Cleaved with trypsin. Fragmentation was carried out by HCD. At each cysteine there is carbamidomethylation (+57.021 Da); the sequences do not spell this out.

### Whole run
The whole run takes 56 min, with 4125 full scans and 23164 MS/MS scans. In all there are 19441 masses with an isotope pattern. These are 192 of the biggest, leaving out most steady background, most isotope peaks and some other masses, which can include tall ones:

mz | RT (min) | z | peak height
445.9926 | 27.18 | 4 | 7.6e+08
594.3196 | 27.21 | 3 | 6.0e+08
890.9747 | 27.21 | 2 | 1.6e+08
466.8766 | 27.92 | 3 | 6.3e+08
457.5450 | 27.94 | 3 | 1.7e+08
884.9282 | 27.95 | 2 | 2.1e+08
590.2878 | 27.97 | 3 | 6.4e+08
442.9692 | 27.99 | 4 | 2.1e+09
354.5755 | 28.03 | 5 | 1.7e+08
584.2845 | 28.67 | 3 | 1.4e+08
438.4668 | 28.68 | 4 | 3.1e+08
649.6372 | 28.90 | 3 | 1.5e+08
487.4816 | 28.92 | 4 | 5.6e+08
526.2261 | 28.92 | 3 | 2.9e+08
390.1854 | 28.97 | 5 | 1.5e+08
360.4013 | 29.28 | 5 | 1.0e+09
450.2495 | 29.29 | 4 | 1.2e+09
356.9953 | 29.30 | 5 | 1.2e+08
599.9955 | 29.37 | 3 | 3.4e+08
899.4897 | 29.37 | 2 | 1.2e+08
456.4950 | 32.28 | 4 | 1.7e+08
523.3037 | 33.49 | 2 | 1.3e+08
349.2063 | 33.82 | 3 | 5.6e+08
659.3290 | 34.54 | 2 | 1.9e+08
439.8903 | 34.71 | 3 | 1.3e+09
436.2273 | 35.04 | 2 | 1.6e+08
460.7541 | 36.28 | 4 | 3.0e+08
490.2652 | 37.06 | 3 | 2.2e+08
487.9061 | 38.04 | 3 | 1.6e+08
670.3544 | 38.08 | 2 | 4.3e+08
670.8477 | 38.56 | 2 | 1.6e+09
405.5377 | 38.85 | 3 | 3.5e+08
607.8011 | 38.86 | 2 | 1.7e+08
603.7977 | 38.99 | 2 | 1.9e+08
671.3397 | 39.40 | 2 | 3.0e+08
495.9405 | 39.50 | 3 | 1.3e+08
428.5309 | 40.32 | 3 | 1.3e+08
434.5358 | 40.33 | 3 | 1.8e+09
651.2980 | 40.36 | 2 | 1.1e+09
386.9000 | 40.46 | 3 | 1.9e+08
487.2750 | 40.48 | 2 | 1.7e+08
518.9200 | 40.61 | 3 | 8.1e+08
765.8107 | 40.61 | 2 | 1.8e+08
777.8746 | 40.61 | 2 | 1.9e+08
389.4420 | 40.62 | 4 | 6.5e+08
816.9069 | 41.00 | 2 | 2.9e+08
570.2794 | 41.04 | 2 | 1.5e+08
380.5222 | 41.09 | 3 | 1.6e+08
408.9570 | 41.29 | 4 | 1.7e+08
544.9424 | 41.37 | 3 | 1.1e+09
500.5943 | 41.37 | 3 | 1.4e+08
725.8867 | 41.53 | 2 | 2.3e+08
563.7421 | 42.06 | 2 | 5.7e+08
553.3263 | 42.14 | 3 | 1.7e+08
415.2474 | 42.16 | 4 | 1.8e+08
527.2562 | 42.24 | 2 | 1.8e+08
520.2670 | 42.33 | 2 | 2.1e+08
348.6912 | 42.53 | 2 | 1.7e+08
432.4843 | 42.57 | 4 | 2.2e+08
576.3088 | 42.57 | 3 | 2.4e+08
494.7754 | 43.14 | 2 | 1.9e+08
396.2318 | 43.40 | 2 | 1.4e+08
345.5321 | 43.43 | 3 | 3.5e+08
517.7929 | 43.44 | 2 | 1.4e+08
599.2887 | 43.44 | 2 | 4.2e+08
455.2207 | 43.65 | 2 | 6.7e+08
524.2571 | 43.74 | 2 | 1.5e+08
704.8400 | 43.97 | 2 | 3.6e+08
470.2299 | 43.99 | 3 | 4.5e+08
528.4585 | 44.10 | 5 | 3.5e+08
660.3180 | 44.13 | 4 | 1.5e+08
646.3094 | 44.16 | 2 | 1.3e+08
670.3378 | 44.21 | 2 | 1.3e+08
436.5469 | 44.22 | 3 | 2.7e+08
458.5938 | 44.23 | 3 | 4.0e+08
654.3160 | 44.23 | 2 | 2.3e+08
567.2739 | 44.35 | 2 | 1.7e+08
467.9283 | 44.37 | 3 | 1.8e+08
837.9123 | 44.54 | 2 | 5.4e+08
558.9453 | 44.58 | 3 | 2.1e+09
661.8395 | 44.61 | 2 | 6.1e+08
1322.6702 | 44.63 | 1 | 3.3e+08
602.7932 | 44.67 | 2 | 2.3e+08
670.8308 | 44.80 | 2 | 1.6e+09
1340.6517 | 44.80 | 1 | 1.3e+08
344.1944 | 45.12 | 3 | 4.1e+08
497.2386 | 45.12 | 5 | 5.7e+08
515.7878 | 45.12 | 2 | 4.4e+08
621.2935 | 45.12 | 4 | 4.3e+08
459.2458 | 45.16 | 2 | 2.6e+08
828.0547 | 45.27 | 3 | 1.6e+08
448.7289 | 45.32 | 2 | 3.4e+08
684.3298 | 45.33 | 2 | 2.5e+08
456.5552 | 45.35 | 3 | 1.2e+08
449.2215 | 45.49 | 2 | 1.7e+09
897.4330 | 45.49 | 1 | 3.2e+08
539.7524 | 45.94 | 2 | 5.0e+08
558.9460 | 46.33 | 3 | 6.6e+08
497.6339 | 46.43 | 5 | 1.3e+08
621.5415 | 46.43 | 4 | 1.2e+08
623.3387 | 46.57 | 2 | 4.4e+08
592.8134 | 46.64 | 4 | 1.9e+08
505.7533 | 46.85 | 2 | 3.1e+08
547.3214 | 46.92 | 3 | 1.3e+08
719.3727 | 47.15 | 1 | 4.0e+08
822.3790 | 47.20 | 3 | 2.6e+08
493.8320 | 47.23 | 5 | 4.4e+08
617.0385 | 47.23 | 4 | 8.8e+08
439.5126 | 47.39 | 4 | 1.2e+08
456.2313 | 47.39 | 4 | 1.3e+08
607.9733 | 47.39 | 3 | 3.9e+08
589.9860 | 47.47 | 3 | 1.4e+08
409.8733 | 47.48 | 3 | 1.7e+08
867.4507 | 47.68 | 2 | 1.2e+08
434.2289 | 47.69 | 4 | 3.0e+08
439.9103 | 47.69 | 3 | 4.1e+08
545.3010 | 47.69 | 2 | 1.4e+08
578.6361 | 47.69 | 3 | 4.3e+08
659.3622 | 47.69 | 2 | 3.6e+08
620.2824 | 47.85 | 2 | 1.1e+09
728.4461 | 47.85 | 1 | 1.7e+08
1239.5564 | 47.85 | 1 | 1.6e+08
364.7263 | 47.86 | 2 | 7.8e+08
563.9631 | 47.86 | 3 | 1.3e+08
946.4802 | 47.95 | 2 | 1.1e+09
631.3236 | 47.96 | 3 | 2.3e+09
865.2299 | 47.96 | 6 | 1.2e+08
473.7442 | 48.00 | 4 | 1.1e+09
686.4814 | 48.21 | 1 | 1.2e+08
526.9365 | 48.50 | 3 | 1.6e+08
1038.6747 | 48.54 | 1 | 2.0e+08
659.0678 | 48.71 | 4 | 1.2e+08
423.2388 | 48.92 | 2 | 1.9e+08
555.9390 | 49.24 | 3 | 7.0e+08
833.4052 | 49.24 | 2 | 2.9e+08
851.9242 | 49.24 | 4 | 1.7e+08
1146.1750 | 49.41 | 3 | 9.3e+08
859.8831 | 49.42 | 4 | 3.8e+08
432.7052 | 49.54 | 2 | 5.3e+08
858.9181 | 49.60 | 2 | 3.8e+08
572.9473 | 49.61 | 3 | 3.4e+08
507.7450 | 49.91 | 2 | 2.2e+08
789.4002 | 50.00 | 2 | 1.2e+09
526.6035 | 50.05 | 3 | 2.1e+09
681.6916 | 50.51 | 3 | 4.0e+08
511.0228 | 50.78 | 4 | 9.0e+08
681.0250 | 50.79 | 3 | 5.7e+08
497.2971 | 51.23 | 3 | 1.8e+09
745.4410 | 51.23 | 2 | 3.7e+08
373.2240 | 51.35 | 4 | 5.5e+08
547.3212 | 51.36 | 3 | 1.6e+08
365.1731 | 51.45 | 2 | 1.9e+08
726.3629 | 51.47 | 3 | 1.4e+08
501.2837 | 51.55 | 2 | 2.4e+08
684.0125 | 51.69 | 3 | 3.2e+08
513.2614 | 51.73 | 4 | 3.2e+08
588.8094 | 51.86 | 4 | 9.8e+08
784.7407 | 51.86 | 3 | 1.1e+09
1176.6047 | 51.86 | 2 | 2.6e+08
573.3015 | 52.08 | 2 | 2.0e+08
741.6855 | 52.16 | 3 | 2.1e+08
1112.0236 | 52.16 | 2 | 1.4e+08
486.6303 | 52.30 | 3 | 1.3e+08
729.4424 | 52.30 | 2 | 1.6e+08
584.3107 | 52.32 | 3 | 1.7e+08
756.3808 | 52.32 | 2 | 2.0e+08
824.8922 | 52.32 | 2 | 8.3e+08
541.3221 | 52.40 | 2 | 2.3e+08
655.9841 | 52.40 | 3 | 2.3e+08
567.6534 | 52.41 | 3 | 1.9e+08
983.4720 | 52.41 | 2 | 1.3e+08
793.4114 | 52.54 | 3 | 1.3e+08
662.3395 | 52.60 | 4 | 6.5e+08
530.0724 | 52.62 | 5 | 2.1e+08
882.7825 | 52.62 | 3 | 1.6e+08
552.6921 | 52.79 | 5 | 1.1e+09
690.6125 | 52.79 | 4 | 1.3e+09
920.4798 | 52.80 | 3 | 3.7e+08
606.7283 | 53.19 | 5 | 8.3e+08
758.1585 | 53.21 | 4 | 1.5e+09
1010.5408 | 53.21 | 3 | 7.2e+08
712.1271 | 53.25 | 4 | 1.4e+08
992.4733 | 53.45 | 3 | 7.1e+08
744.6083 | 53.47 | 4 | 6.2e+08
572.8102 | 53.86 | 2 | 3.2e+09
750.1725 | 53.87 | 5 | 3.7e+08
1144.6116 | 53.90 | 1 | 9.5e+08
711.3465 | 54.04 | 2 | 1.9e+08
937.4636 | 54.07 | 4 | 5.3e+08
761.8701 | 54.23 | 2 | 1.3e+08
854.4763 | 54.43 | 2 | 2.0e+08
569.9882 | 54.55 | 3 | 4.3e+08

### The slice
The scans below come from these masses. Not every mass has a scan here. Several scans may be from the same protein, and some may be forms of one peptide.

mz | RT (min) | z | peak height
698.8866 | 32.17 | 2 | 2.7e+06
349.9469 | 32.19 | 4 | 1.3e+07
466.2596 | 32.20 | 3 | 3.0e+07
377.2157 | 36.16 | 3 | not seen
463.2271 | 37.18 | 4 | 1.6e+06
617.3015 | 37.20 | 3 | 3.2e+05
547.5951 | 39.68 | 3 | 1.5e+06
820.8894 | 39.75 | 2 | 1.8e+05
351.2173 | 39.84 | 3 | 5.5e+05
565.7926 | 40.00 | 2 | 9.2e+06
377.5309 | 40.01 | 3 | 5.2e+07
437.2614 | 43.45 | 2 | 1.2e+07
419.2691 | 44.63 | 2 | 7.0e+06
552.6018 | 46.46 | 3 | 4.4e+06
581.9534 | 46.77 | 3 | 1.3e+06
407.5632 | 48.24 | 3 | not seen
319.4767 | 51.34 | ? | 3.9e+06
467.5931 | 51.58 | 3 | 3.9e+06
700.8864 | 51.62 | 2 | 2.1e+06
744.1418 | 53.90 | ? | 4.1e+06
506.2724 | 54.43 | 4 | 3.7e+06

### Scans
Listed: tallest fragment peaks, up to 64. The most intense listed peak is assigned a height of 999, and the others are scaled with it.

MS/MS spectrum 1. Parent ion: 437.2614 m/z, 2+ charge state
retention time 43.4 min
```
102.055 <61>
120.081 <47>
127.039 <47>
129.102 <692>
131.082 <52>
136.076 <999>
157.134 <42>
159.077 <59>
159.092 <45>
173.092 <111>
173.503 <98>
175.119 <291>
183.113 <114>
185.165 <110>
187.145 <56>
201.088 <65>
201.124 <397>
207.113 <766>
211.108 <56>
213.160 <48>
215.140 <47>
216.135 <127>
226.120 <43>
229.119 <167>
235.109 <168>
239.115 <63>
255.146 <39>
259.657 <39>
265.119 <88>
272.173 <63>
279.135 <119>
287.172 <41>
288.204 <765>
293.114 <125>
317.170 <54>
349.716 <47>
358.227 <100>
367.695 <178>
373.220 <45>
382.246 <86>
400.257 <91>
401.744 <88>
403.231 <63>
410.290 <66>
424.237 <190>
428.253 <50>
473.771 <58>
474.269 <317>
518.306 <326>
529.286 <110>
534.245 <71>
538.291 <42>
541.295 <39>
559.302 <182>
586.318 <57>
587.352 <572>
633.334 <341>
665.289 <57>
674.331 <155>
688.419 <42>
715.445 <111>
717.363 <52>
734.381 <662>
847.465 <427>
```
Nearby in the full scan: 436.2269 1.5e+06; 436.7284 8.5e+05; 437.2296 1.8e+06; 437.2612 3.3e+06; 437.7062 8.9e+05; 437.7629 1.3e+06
Best hit: ASKLADLR [near certain]
Annotated peaks:
mz,ion
288.204,y2+
587.352,y5+
474.269,y4+
175.119,y1+
715.445,y6+
358.227,y6++
400.257,b4+
401.744,y7++
382.246,b4-H2O+
403.231,y3+
159.077,b2+
586.318,b6+
131.082,a2+
428.253,precursor-H2O++
349.716,y6-NH3++
287.172,b3+

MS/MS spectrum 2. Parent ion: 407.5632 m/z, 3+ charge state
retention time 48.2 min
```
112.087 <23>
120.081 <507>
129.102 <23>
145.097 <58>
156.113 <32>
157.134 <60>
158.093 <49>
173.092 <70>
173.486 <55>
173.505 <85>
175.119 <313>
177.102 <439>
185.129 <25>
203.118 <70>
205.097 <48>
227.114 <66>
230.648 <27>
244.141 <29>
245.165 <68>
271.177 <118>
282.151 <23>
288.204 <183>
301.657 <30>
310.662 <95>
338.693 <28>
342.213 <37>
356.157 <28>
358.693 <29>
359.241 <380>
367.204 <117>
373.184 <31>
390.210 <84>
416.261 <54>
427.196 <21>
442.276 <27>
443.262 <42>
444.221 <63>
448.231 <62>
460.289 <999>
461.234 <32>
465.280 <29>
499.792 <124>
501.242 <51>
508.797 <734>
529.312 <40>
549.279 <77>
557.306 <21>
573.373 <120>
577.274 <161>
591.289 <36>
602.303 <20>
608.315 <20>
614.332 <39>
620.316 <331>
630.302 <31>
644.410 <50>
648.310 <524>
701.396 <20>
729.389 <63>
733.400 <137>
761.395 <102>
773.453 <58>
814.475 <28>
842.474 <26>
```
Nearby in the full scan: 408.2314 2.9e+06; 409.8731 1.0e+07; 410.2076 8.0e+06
Best hit: GFSREAITAIR [near certain]
Annotated peaks:
mz,ion
460.289,y4+
508.797,y9++
648.310,b6+
120.081,F immonium
177.102,a2+
359.241,y3+
620.316,a6+
175.119,y1+
288.204,y2+
577.274,b5+
733.400,a7+
499.792,y9-H2O++
573.373,y5+
271.177,y2-NH3+
761.395,b7+
549.279,a5+
173.092,int TA
444.221,int SREA
448.231,b4+
157.134,int AI-CO
145.097,int TA-CO
773.453,y7+
644.410,y6+
158.093,y1-NH3+
205.097,b2+
443.262,y4-NH3+
342.213,y3-NH3+
373.184,int SRE
630.302,b6-H2O+
465.280,y8++
244.141,int SR
442.276,y4-H2O+
230.648,y4++
185.129,int AI
112.087,R-NH3 immonium

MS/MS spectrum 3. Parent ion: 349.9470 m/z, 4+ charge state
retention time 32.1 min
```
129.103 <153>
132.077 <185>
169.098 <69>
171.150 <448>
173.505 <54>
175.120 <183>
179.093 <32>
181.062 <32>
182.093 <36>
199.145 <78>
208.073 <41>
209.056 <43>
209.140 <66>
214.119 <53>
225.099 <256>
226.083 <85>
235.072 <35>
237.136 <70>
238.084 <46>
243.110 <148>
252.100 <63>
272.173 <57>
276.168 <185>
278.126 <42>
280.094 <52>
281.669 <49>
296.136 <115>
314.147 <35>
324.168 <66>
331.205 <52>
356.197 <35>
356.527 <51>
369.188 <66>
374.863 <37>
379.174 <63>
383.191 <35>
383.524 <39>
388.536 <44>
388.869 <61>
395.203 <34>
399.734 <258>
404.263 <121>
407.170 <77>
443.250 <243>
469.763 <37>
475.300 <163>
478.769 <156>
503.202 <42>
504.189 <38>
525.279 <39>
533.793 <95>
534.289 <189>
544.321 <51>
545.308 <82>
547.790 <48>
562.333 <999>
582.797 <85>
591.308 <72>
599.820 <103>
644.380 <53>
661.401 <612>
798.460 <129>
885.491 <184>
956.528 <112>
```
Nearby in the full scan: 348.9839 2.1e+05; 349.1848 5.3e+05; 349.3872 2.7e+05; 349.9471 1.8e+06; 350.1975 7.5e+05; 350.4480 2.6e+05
Best hit: VVNQASHVSAKTR [near certain]
Annotated peaks:
mz,ion
562.333,y5+
661.401,y6+
171.150,a2+
399.734,y7++
225.099,int SH
443.250,y8++
534.289,y10-NH3++
276.168,y2+
885.491,y8+
175.120,y1+
475.300,y4+
478.769,y9++
243.110,int NQ
798.460,y7+
404.263,y3+
296.136,int ASH
956.528,y9+
599.820,y11++
533.793,y10-H2O++
545.308,y5-NH3+
199.145,b2+
591.308,y11-NH3++
237.136,int HV
209.140,int HV-CO
324.168,int SHV
644.380,y6-NH3+
214.119,int VN
331.205,y6++
544.321,y5-H2O+
281.669,y5++
278.126,int ASH-H2O
469.763,y9-H2O++
314.147,int NQA
395.203,int ASHV

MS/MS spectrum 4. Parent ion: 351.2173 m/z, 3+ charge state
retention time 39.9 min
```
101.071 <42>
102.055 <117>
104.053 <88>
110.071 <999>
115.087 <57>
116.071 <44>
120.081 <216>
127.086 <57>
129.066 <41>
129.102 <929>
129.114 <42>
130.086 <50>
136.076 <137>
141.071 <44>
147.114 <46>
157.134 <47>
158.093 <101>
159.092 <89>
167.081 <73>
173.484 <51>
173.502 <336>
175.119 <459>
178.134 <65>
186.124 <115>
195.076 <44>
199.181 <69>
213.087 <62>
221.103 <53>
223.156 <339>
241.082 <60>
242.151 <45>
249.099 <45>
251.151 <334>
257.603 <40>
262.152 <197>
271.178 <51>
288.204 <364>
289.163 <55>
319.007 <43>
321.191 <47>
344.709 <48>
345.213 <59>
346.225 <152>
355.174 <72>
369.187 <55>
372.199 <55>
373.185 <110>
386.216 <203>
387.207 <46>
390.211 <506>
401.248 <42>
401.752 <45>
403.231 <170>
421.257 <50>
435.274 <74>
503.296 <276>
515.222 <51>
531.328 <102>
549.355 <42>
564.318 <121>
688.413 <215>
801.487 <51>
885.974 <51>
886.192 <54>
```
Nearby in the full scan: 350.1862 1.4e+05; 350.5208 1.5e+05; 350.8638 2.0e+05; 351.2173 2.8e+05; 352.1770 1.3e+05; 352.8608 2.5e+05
Best hit: HLLGKIQSR [near certain]
Annotated peaks:
mz,ion
110.071,H immonium
390.211,y3+
175.119,y1+
223.156,a2+
251.151,b2+
503.296,y4+
688.413,y6+
262.152,y2+
346.225,b3-H2O+
186.124,int GK
373.185,y3-NH3+
158.093,y1-NH3+
345.213,precursor-H2O+++
372.199,y3-H2O+
421.257,b4+
344.709,y6++
242.151,int IQ
549.355,b5+
101.071,Q immonium
401.248,y7++
129.114,R immonium

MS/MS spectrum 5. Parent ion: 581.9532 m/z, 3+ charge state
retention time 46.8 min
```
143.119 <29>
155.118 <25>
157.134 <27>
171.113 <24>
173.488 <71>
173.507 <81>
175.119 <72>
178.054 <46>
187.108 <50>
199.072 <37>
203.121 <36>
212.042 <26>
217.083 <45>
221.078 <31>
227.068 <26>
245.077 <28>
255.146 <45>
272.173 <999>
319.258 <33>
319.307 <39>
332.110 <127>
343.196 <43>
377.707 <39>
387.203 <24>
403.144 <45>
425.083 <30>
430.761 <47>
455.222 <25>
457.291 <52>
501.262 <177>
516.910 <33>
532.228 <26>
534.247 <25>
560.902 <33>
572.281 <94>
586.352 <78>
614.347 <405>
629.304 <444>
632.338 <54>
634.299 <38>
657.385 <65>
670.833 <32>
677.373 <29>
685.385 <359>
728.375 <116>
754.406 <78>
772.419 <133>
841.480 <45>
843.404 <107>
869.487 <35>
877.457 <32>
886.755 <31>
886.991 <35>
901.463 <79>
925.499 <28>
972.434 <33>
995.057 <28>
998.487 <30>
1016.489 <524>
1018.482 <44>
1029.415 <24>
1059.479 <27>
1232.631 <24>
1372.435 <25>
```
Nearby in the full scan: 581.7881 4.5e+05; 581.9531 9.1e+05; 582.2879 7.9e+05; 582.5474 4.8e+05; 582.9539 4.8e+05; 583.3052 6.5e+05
Best hit: RCLAIASEDVGNADPR [near certain]
Annotated peaks:
mz,ion
272.173,y2+
1016.489,b9+
629.304,y6+
614.347,b5+
685.385,b6+
501.262,b4+
772.419,b7+
332.110,int SED
728.375,y7+
843.404,y8+
572.281,y5+
901.463,b8+
754.406,b7-H2O+
586.352,a5+
175.119,y1+
657.385,a6+
217.083,int SE
255.146,y2-NH3+
343.196,b6++
377.707,b7-H2O++
199.072,int SE-H2O
972.434,y9+
998.487,b9-H2O+
245.077,int ED
1059.479,y10+
227.068,int ED-H2O
387.203,y3+

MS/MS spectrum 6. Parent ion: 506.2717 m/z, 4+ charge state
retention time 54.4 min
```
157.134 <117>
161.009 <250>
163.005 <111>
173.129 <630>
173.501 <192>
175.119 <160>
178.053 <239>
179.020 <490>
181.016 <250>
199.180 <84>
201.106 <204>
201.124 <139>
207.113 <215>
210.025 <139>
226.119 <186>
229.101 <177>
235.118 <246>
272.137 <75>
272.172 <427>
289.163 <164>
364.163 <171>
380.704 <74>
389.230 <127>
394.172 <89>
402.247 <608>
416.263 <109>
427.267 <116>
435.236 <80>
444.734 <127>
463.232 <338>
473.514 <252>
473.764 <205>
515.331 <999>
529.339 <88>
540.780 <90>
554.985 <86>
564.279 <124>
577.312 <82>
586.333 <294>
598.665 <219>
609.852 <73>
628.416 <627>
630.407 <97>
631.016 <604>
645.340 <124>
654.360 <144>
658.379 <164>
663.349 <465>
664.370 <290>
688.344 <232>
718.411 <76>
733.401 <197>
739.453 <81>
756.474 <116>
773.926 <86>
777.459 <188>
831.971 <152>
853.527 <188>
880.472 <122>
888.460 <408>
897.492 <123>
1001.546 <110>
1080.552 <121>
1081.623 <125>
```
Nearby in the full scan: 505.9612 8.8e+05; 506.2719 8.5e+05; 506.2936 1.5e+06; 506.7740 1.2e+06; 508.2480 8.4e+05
Best hit: MPMVQKKVAEFFGKEPR [near certain]
Annotated peaks:
mz,ion
631.016,y16+++
272.172,y2+
586.333,y5+
473.514,y16++++
598.665,y15+++
473.764,y16++++ 13C
201.106,a2+
733.401,y6+
229.101,b2+
175.119,y1+
831.971,y14++
654.360,y11++
645.340,b11++
897.492,y15++
880.472,y7+
1080.552,y9+
540.780,y9++
554.985,y14+++
773.926,y13-NH3++
718.411,y12++

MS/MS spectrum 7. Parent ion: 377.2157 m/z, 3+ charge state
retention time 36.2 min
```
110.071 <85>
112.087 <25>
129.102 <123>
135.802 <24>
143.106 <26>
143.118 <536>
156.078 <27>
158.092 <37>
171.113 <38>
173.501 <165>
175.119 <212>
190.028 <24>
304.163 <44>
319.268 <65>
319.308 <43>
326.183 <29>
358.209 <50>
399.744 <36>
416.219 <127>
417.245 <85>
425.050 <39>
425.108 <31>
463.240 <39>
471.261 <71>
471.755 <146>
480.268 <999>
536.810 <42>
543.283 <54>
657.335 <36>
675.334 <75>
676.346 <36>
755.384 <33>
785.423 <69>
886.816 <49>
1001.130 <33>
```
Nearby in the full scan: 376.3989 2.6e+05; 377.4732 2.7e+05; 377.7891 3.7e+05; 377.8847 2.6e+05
Best hit: GIKREEIER [near certain]
Annotated peaks:
mz,ion
480.268,y7++
143.118,a2+
175.119,y1+
471.755,y7-NH3++
416.219,y6++
417.245,y3+
675.334,y5+
471.261,y7-H2O++
358.209,y8+++
304.163,y2+
536.810,y8++
171.113,b2+
158.092,y1-NH3+
112.087,R-NH3 immonium

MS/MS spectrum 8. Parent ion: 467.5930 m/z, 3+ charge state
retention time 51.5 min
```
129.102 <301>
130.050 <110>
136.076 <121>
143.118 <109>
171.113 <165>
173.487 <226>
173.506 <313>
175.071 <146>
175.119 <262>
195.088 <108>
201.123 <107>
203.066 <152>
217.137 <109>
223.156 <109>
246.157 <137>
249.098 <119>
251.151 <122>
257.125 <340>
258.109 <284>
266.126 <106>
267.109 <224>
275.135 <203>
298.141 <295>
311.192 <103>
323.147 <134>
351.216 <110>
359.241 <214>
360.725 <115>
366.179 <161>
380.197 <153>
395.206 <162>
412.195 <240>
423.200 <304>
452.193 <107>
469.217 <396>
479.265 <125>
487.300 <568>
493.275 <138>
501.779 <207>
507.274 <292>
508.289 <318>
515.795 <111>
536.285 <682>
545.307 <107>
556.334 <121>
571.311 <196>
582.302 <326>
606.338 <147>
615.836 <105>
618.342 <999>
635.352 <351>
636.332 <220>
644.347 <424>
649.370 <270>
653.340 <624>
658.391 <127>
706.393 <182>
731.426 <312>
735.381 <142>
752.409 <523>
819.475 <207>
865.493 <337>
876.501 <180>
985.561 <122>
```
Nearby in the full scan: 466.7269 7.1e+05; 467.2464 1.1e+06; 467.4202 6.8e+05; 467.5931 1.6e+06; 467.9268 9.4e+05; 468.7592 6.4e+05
Best hit: LGVEHLVALGHQQ [near certain]
Annotated peaks:
mz,ion
536.285,b5+
653.340,y6+
752.409,y7+
644.347,y12++
469.217,y4+
257.125,y2-H2O+
865.493,y8+
582.302,y5+
508.289,a5+
423.200,int GVEH
258.109,y2-NH3+
649.370,b6+
412.195,y3+
501.779,y9++
819.475,b8+
275.135,y2+
171.113,b2+
366.179,int VEH
380.197,int EHL
735.381,y7-NH3+
323.147,int GHQ
479.265,int VEHL
130.050,y1-NH3+
143.118,a2+
452.193,y4-NH3+
615.836,y11++

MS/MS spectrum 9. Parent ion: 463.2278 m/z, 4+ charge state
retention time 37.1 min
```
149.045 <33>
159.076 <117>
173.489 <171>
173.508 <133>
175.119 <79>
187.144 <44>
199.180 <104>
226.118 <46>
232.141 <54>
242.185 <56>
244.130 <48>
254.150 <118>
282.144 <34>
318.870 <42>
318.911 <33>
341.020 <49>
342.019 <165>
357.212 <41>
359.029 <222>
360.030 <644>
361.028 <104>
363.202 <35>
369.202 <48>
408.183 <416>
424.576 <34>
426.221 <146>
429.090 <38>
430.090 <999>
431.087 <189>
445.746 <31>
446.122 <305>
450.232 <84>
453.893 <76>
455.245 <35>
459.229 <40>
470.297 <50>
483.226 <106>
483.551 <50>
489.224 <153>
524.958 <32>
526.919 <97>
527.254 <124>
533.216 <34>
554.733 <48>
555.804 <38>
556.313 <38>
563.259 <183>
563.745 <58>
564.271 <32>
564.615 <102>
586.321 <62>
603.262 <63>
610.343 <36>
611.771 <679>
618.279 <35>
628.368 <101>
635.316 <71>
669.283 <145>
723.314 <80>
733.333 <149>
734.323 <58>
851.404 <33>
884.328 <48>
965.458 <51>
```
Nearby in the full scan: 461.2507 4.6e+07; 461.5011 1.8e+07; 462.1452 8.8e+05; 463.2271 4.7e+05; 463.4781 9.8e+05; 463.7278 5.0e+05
Best hit: GTLIKDPCNKCHGHGR [near certain]
Annotated peaks:
mz,ion
611.771,y10++
408.183,y10+++
489.224,y12+++
733.333,y12++
426.221,y4+
669.283,y11++
527.254,y13+++ 13C
254.150,b3-H2O+
159.076,b2+
483.226,y8++
564.615,y14+++
628.368,b6+
526.919,y13+++
723.314,y6+
175.119,y1+
635.316,b11-H2O++
603.262,y10-NH3++
232.141,y2+
965.458,y8+
470.297,int LIKD
554.733,y9-NH3++
369.202,y3+
357.212,int IKD
282.144,y5++
851.404,y7+

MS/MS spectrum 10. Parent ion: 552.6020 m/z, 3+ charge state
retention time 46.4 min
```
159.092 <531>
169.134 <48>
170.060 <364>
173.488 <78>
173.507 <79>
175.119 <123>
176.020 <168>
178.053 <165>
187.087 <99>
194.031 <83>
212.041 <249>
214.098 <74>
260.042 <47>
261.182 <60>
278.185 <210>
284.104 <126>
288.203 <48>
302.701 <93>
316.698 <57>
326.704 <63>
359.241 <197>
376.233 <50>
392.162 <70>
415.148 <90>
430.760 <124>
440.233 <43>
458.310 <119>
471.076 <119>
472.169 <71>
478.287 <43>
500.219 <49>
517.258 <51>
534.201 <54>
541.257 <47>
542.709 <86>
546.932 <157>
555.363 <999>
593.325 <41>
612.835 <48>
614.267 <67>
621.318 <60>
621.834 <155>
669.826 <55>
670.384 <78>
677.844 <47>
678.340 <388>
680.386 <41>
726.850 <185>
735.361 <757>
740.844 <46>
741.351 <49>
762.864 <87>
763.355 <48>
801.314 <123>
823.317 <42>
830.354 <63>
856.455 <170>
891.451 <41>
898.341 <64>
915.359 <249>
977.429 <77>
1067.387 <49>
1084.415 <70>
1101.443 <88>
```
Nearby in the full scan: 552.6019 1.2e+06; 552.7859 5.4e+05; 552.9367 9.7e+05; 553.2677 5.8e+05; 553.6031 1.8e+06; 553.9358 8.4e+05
Best hit: WNNNRN[+0.9840]GEDPVAIR [very likely]; or WNNN[+0.9840]RNGEDPVAIR [long shot]
Annotated peaks under the best match:
mz,ion
555.363,y5+
735.361,y13++
159.092,W immonium
678.340,y12++
278.185,y5++
359.241,y3+
726.850,y13-NH3++
856.455,y8+
546.932,precursor-NH3+++
284.104,b2-NH3+
175.119,y1+
458.310,y4+
1101.443,b9+
542.709,b9-NH3++
670.384,y6+
392.162,b6-NH3++
1084.415,b9-NH3+
621.318,y11++
669.826,y12-NH3++
741.351,b13++
500.219,int NNRN[+0.9840]
288.203,y2+

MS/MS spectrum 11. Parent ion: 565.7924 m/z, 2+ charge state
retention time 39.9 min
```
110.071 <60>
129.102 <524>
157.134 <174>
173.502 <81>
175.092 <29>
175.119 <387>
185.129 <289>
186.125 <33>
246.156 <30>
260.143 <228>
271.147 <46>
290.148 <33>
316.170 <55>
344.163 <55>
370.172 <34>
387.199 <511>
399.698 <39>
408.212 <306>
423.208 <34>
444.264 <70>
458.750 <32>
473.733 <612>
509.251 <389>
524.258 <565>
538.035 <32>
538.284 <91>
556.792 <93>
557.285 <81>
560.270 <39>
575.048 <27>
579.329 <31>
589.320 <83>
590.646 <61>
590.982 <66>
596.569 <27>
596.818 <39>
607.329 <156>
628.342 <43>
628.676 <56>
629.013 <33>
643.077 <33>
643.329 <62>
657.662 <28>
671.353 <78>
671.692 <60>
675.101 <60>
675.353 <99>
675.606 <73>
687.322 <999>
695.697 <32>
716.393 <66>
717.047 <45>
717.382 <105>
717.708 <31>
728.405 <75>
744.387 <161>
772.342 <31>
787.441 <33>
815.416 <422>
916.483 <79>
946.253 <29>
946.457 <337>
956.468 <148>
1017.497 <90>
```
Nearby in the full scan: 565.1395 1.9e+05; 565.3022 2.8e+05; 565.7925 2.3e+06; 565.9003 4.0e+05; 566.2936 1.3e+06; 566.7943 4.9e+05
Best hit: LAMKYHPDR [near certain]
Annotated peaks:
mz,ion
687.322,y5+
473.733,y7++
524.258,y4+
387.199,y3+
815.416,y6+
509.251,y8++
175.119,y1+
946.457,y7+
408.212,y6++
185.129,b2+
260.143,int MK
157.134,a2+
744.387,b6+
607.329,b5+
956.468,b8+
556.792,precursor-H2O++
1017.497,y8+
589.320,b5-H2O+
557.285,precursor-NH3++
444.264,b4+
716.393,a6+
110.071,H immonium
344.163,y5++
316.170,b3+
399.698,y6-NH3++
560.270,int MKYH
423.208,int MKY
370.172,y3-NH3+
290.148,y2+
579.329,a5+

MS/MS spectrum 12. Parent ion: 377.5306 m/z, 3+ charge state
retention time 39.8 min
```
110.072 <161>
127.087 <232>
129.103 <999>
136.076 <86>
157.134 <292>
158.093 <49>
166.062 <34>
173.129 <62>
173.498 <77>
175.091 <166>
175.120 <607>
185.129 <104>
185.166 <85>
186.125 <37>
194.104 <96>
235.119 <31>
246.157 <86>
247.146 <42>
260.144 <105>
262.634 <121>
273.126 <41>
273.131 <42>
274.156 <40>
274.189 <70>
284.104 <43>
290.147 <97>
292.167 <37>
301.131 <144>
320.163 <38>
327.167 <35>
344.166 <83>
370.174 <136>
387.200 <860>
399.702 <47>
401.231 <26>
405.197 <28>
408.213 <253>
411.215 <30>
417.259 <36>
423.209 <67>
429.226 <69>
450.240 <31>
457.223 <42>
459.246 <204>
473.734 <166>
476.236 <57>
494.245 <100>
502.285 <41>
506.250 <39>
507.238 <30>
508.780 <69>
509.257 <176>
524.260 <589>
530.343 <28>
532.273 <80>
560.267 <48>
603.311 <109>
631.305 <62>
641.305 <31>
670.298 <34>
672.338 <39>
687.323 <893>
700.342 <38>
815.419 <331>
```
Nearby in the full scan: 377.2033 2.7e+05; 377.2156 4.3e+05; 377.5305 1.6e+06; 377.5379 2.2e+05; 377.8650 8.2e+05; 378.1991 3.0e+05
Same neutral mass as scan 11, at another charge and at about the same time. Recurring here: that scan's y3+, y4+, y5+, y5++, y6+, y6++, y7++ and y8++.
Best hit: LAMKYHPDR [near certain]
Annotated peaks:
mz,ion
687.323,y5+
387.200,y3+
175.120,y1+
524.260,y4+
815.419,y6+
157.134,a2+
408.213,y6++
509.257,y8++
473.734,y7++
110.072,H immonium
301.131,int YH
370.174,y3-NH3+
262.634,y4++
260.144,int MK
185.129,b2+
494.245,int AMKY
290.147,y2+
194.104,y3++
136.076,Y immonium
344.166,y5++
429.226,int KYH
423.209,int MKY
158.093,y1-NH3+
560.267,int MKYH
399.702,y6-NH3++
506.250,y4-H2O+
292.167,int KY
670.298,y5-NH3+
235.119,int HP
507.238,y4-NH3+

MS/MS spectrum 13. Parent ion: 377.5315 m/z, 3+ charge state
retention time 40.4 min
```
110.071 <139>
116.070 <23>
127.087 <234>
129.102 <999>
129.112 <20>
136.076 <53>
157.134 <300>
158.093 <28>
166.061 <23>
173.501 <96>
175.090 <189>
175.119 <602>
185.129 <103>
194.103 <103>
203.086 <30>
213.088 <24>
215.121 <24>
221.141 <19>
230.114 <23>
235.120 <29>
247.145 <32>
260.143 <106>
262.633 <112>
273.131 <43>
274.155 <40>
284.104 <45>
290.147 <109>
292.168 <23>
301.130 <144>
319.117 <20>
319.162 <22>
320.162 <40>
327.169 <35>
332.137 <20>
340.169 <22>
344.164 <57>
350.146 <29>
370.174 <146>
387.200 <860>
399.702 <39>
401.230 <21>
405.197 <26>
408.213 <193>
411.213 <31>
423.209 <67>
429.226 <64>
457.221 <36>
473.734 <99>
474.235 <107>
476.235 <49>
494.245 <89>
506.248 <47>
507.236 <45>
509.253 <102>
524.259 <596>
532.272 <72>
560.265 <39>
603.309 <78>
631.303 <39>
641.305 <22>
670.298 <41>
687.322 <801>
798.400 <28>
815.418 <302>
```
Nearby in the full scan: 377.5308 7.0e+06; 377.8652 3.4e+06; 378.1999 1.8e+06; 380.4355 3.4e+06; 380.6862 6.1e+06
Same neutral mass as scan 11, at another charge. Recurring here: scan 11's y3+, y4+, y5+, y5++, y6+, y6++, y7++ and y8++.
Best hit: LAMKYHPDR [near certain]
Annotated peaks:
mz,ion
387.200,y3+
687.322,y5+
175.119,y1+
524.259,y4+
815.418,y6+
157.134,a2+
408.213,y6++
175.090,int AM-CO
370.174,y3-NH3+
301.130,int YH
110.071,H immonium
262.633,y4++
290.147,y2+
474.235,y7++ 13C
260.143,int MK
185.129,b2+
194.103,y3++
509.253,y8++
473.734,y7++
494.245,int AMKY
423.209,int MKY
429.226,int KYH
344.164,y5++
136.076,Y immonium
506.248,y4-H2O+
507.236,y4-NH3+
670.298,y5-NH3+
560.265,int MKYH
399.702,y6-NH3++
203.086,int AM
235.120,int HP
350.146,int HPD
158.093,y1-NH3+
798.400,y6-NH3+
213.088,int PD
292.168,int KY
129.112,R immonium

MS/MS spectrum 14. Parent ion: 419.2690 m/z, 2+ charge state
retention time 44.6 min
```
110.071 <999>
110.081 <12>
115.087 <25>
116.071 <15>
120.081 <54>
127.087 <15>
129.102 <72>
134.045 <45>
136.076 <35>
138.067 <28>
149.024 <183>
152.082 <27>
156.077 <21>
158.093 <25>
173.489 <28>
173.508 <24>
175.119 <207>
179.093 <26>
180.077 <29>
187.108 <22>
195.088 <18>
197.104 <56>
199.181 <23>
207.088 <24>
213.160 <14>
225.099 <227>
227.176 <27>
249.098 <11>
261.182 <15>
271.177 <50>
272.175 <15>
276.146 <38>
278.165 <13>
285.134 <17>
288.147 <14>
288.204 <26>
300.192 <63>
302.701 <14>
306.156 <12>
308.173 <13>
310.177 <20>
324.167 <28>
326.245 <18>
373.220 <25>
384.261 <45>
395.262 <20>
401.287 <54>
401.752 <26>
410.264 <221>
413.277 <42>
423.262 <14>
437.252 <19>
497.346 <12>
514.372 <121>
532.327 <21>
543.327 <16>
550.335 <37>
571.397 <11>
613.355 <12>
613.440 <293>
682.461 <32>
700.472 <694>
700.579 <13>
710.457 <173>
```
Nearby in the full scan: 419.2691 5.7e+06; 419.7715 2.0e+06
Best hit: HSVILIR [near certain]
Annotated peaks:
mz,ion
110.071,H immonium
700.472,y6+
613.440,y5+
225.099,b2+
410.264,precursor-H2O++
175.119,y1+
514.372,y4+
300.192,int SVI
197.104,a2+
401.287,y3+
271.177,y2-NH3+
384.261,y3-NH3+
413.277,int SVIL
550.335,b5+
682.461,y6-H2O+
324.167,b3+
227.176,int IL
288.204,y2+
158.093,y1-NH3+
207.088,b2-H2O+
199.181,int IL-CO
187.108,int SV
532.327,b5-H2O+
437.252,b4+
326.245,int VIL
213.160,int VI
306.156,b3-H2O+
497.346,y4-NH3+

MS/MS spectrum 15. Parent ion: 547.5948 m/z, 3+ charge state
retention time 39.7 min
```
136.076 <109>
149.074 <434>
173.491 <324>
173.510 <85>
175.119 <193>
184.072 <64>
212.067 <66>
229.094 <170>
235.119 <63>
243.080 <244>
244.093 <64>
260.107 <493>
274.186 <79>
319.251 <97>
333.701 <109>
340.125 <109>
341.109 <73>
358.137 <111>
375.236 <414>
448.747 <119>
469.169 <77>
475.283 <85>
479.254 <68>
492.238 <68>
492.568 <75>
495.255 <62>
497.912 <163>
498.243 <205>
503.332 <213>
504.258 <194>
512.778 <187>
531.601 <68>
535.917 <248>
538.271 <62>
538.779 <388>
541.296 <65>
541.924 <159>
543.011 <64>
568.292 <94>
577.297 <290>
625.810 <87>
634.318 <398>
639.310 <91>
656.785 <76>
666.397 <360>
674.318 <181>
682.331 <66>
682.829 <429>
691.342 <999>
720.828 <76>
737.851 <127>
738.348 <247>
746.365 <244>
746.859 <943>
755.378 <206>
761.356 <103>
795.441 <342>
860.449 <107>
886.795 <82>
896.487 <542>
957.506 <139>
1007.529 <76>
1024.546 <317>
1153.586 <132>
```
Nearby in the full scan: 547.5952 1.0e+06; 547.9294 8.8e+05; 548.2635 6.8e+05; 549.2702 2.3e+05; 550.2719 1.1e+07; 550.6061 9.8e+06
Best hit: MQNNEQTEYKTVR [near certain]
Annotated peaks:
mz,ion
691.342,y11++
746.859,y12-NH3++
896.487,y7+
260.107,b2+
682.829,y11-NH3++
375.236,y3+
634.318,y10++
666.397,y5+
795.441,y6+
1024.546,y8+
577.297,y9++
243.080,b2-NH3+
746.365,y12-H2O++
503.332,y4+
755.378,y12++
504.258,y8-NH3++
175.119,y1+
512.778,y8++
229.094,int NN
541.924,precursor-NH3+++
1153.586,y9+
448.747,y7++
358.137,int NNE
340.125,int NNE-H2O
333.701,y5++
136.076,Y immonium
568.292,y9-H2O++
625.810,y10-NH3++
274.186,y2+
682.331,y11-H2O++
244.093,int NE

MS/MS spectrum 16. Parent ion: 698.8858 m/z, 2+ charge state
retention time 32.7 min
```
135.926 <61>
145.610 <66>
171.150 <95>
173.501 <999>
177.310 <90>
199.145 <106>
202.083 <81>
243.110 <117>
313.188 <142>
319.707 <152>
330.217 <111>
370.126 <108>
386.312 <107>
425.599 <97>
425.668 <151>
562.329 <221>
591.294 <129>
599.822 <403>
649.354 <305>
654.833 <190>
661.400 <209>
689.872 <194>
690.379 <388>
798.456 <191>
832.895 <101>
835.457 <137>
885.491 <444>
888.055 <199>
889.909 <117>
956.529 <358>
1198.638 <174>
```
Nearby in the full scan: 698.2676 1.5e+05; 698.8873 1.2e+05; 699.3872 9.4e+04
Same neutral mass as scan 3, in a different charge state. Recurring here: scan 3's b2+, y5+, y6+, y7+, y8+, y9+ and y11++.
Best hit: VVNQASHVSAKTR [near certain]
Annotated peaks:
mz,ion
885.491,y8+
599.822,y11++
690.379,precursor-NH3++
956.529,y9+
649.354,y12++
562.329,y5+
661.400,y6+
798.456,y7+
1198.638,y11+
313.188,b3+
243.110,int NQ
199.145,b2+
171.150,a2+

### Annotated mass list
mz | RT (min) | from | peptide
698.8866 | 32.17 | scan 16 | VVNQASHVSAKTR
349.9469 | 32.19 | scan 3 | VVNQASHVSAKTR
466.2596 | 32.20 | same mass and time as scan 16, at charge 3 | VVNQASHVSAKTR
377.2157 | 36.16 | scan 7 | GIKREEIER
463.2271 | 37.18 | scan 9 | GTLIKDPCNKCHGHGR
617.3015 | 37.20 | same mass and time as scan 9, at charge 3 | GTLIKDPCNKCHGHGR
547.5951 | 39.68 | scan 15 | MQNNEQTEYKTVR
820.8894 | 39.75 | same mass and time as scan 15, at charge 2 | MQNNEQTEYKTVR
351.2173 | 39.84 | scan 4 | HLLGKIQSR
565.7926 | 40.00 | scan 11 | LAMKYHPDR
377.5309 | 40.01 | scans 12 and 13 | LAMKYHPDR
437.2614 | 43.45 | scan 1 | ASKLADLR
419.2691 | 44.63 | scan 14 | HSVILIR
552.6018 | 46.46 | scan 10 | WNNNRN[+0.9840]GEDPVAIR (site uncertain)
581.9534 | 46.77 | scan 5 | RCLAIASEDVGNADPR
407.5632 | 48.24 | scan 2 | GFSREAITAIR
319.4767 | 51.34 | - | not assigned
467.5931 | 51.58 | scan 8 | LGVEHLVALGHQQ
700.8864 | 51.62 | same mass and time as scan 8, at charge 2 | LGVEHLVALGHQQ
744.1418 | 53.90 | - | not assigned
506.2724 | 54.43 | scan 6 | MPMVQKKVAEFFGKEPR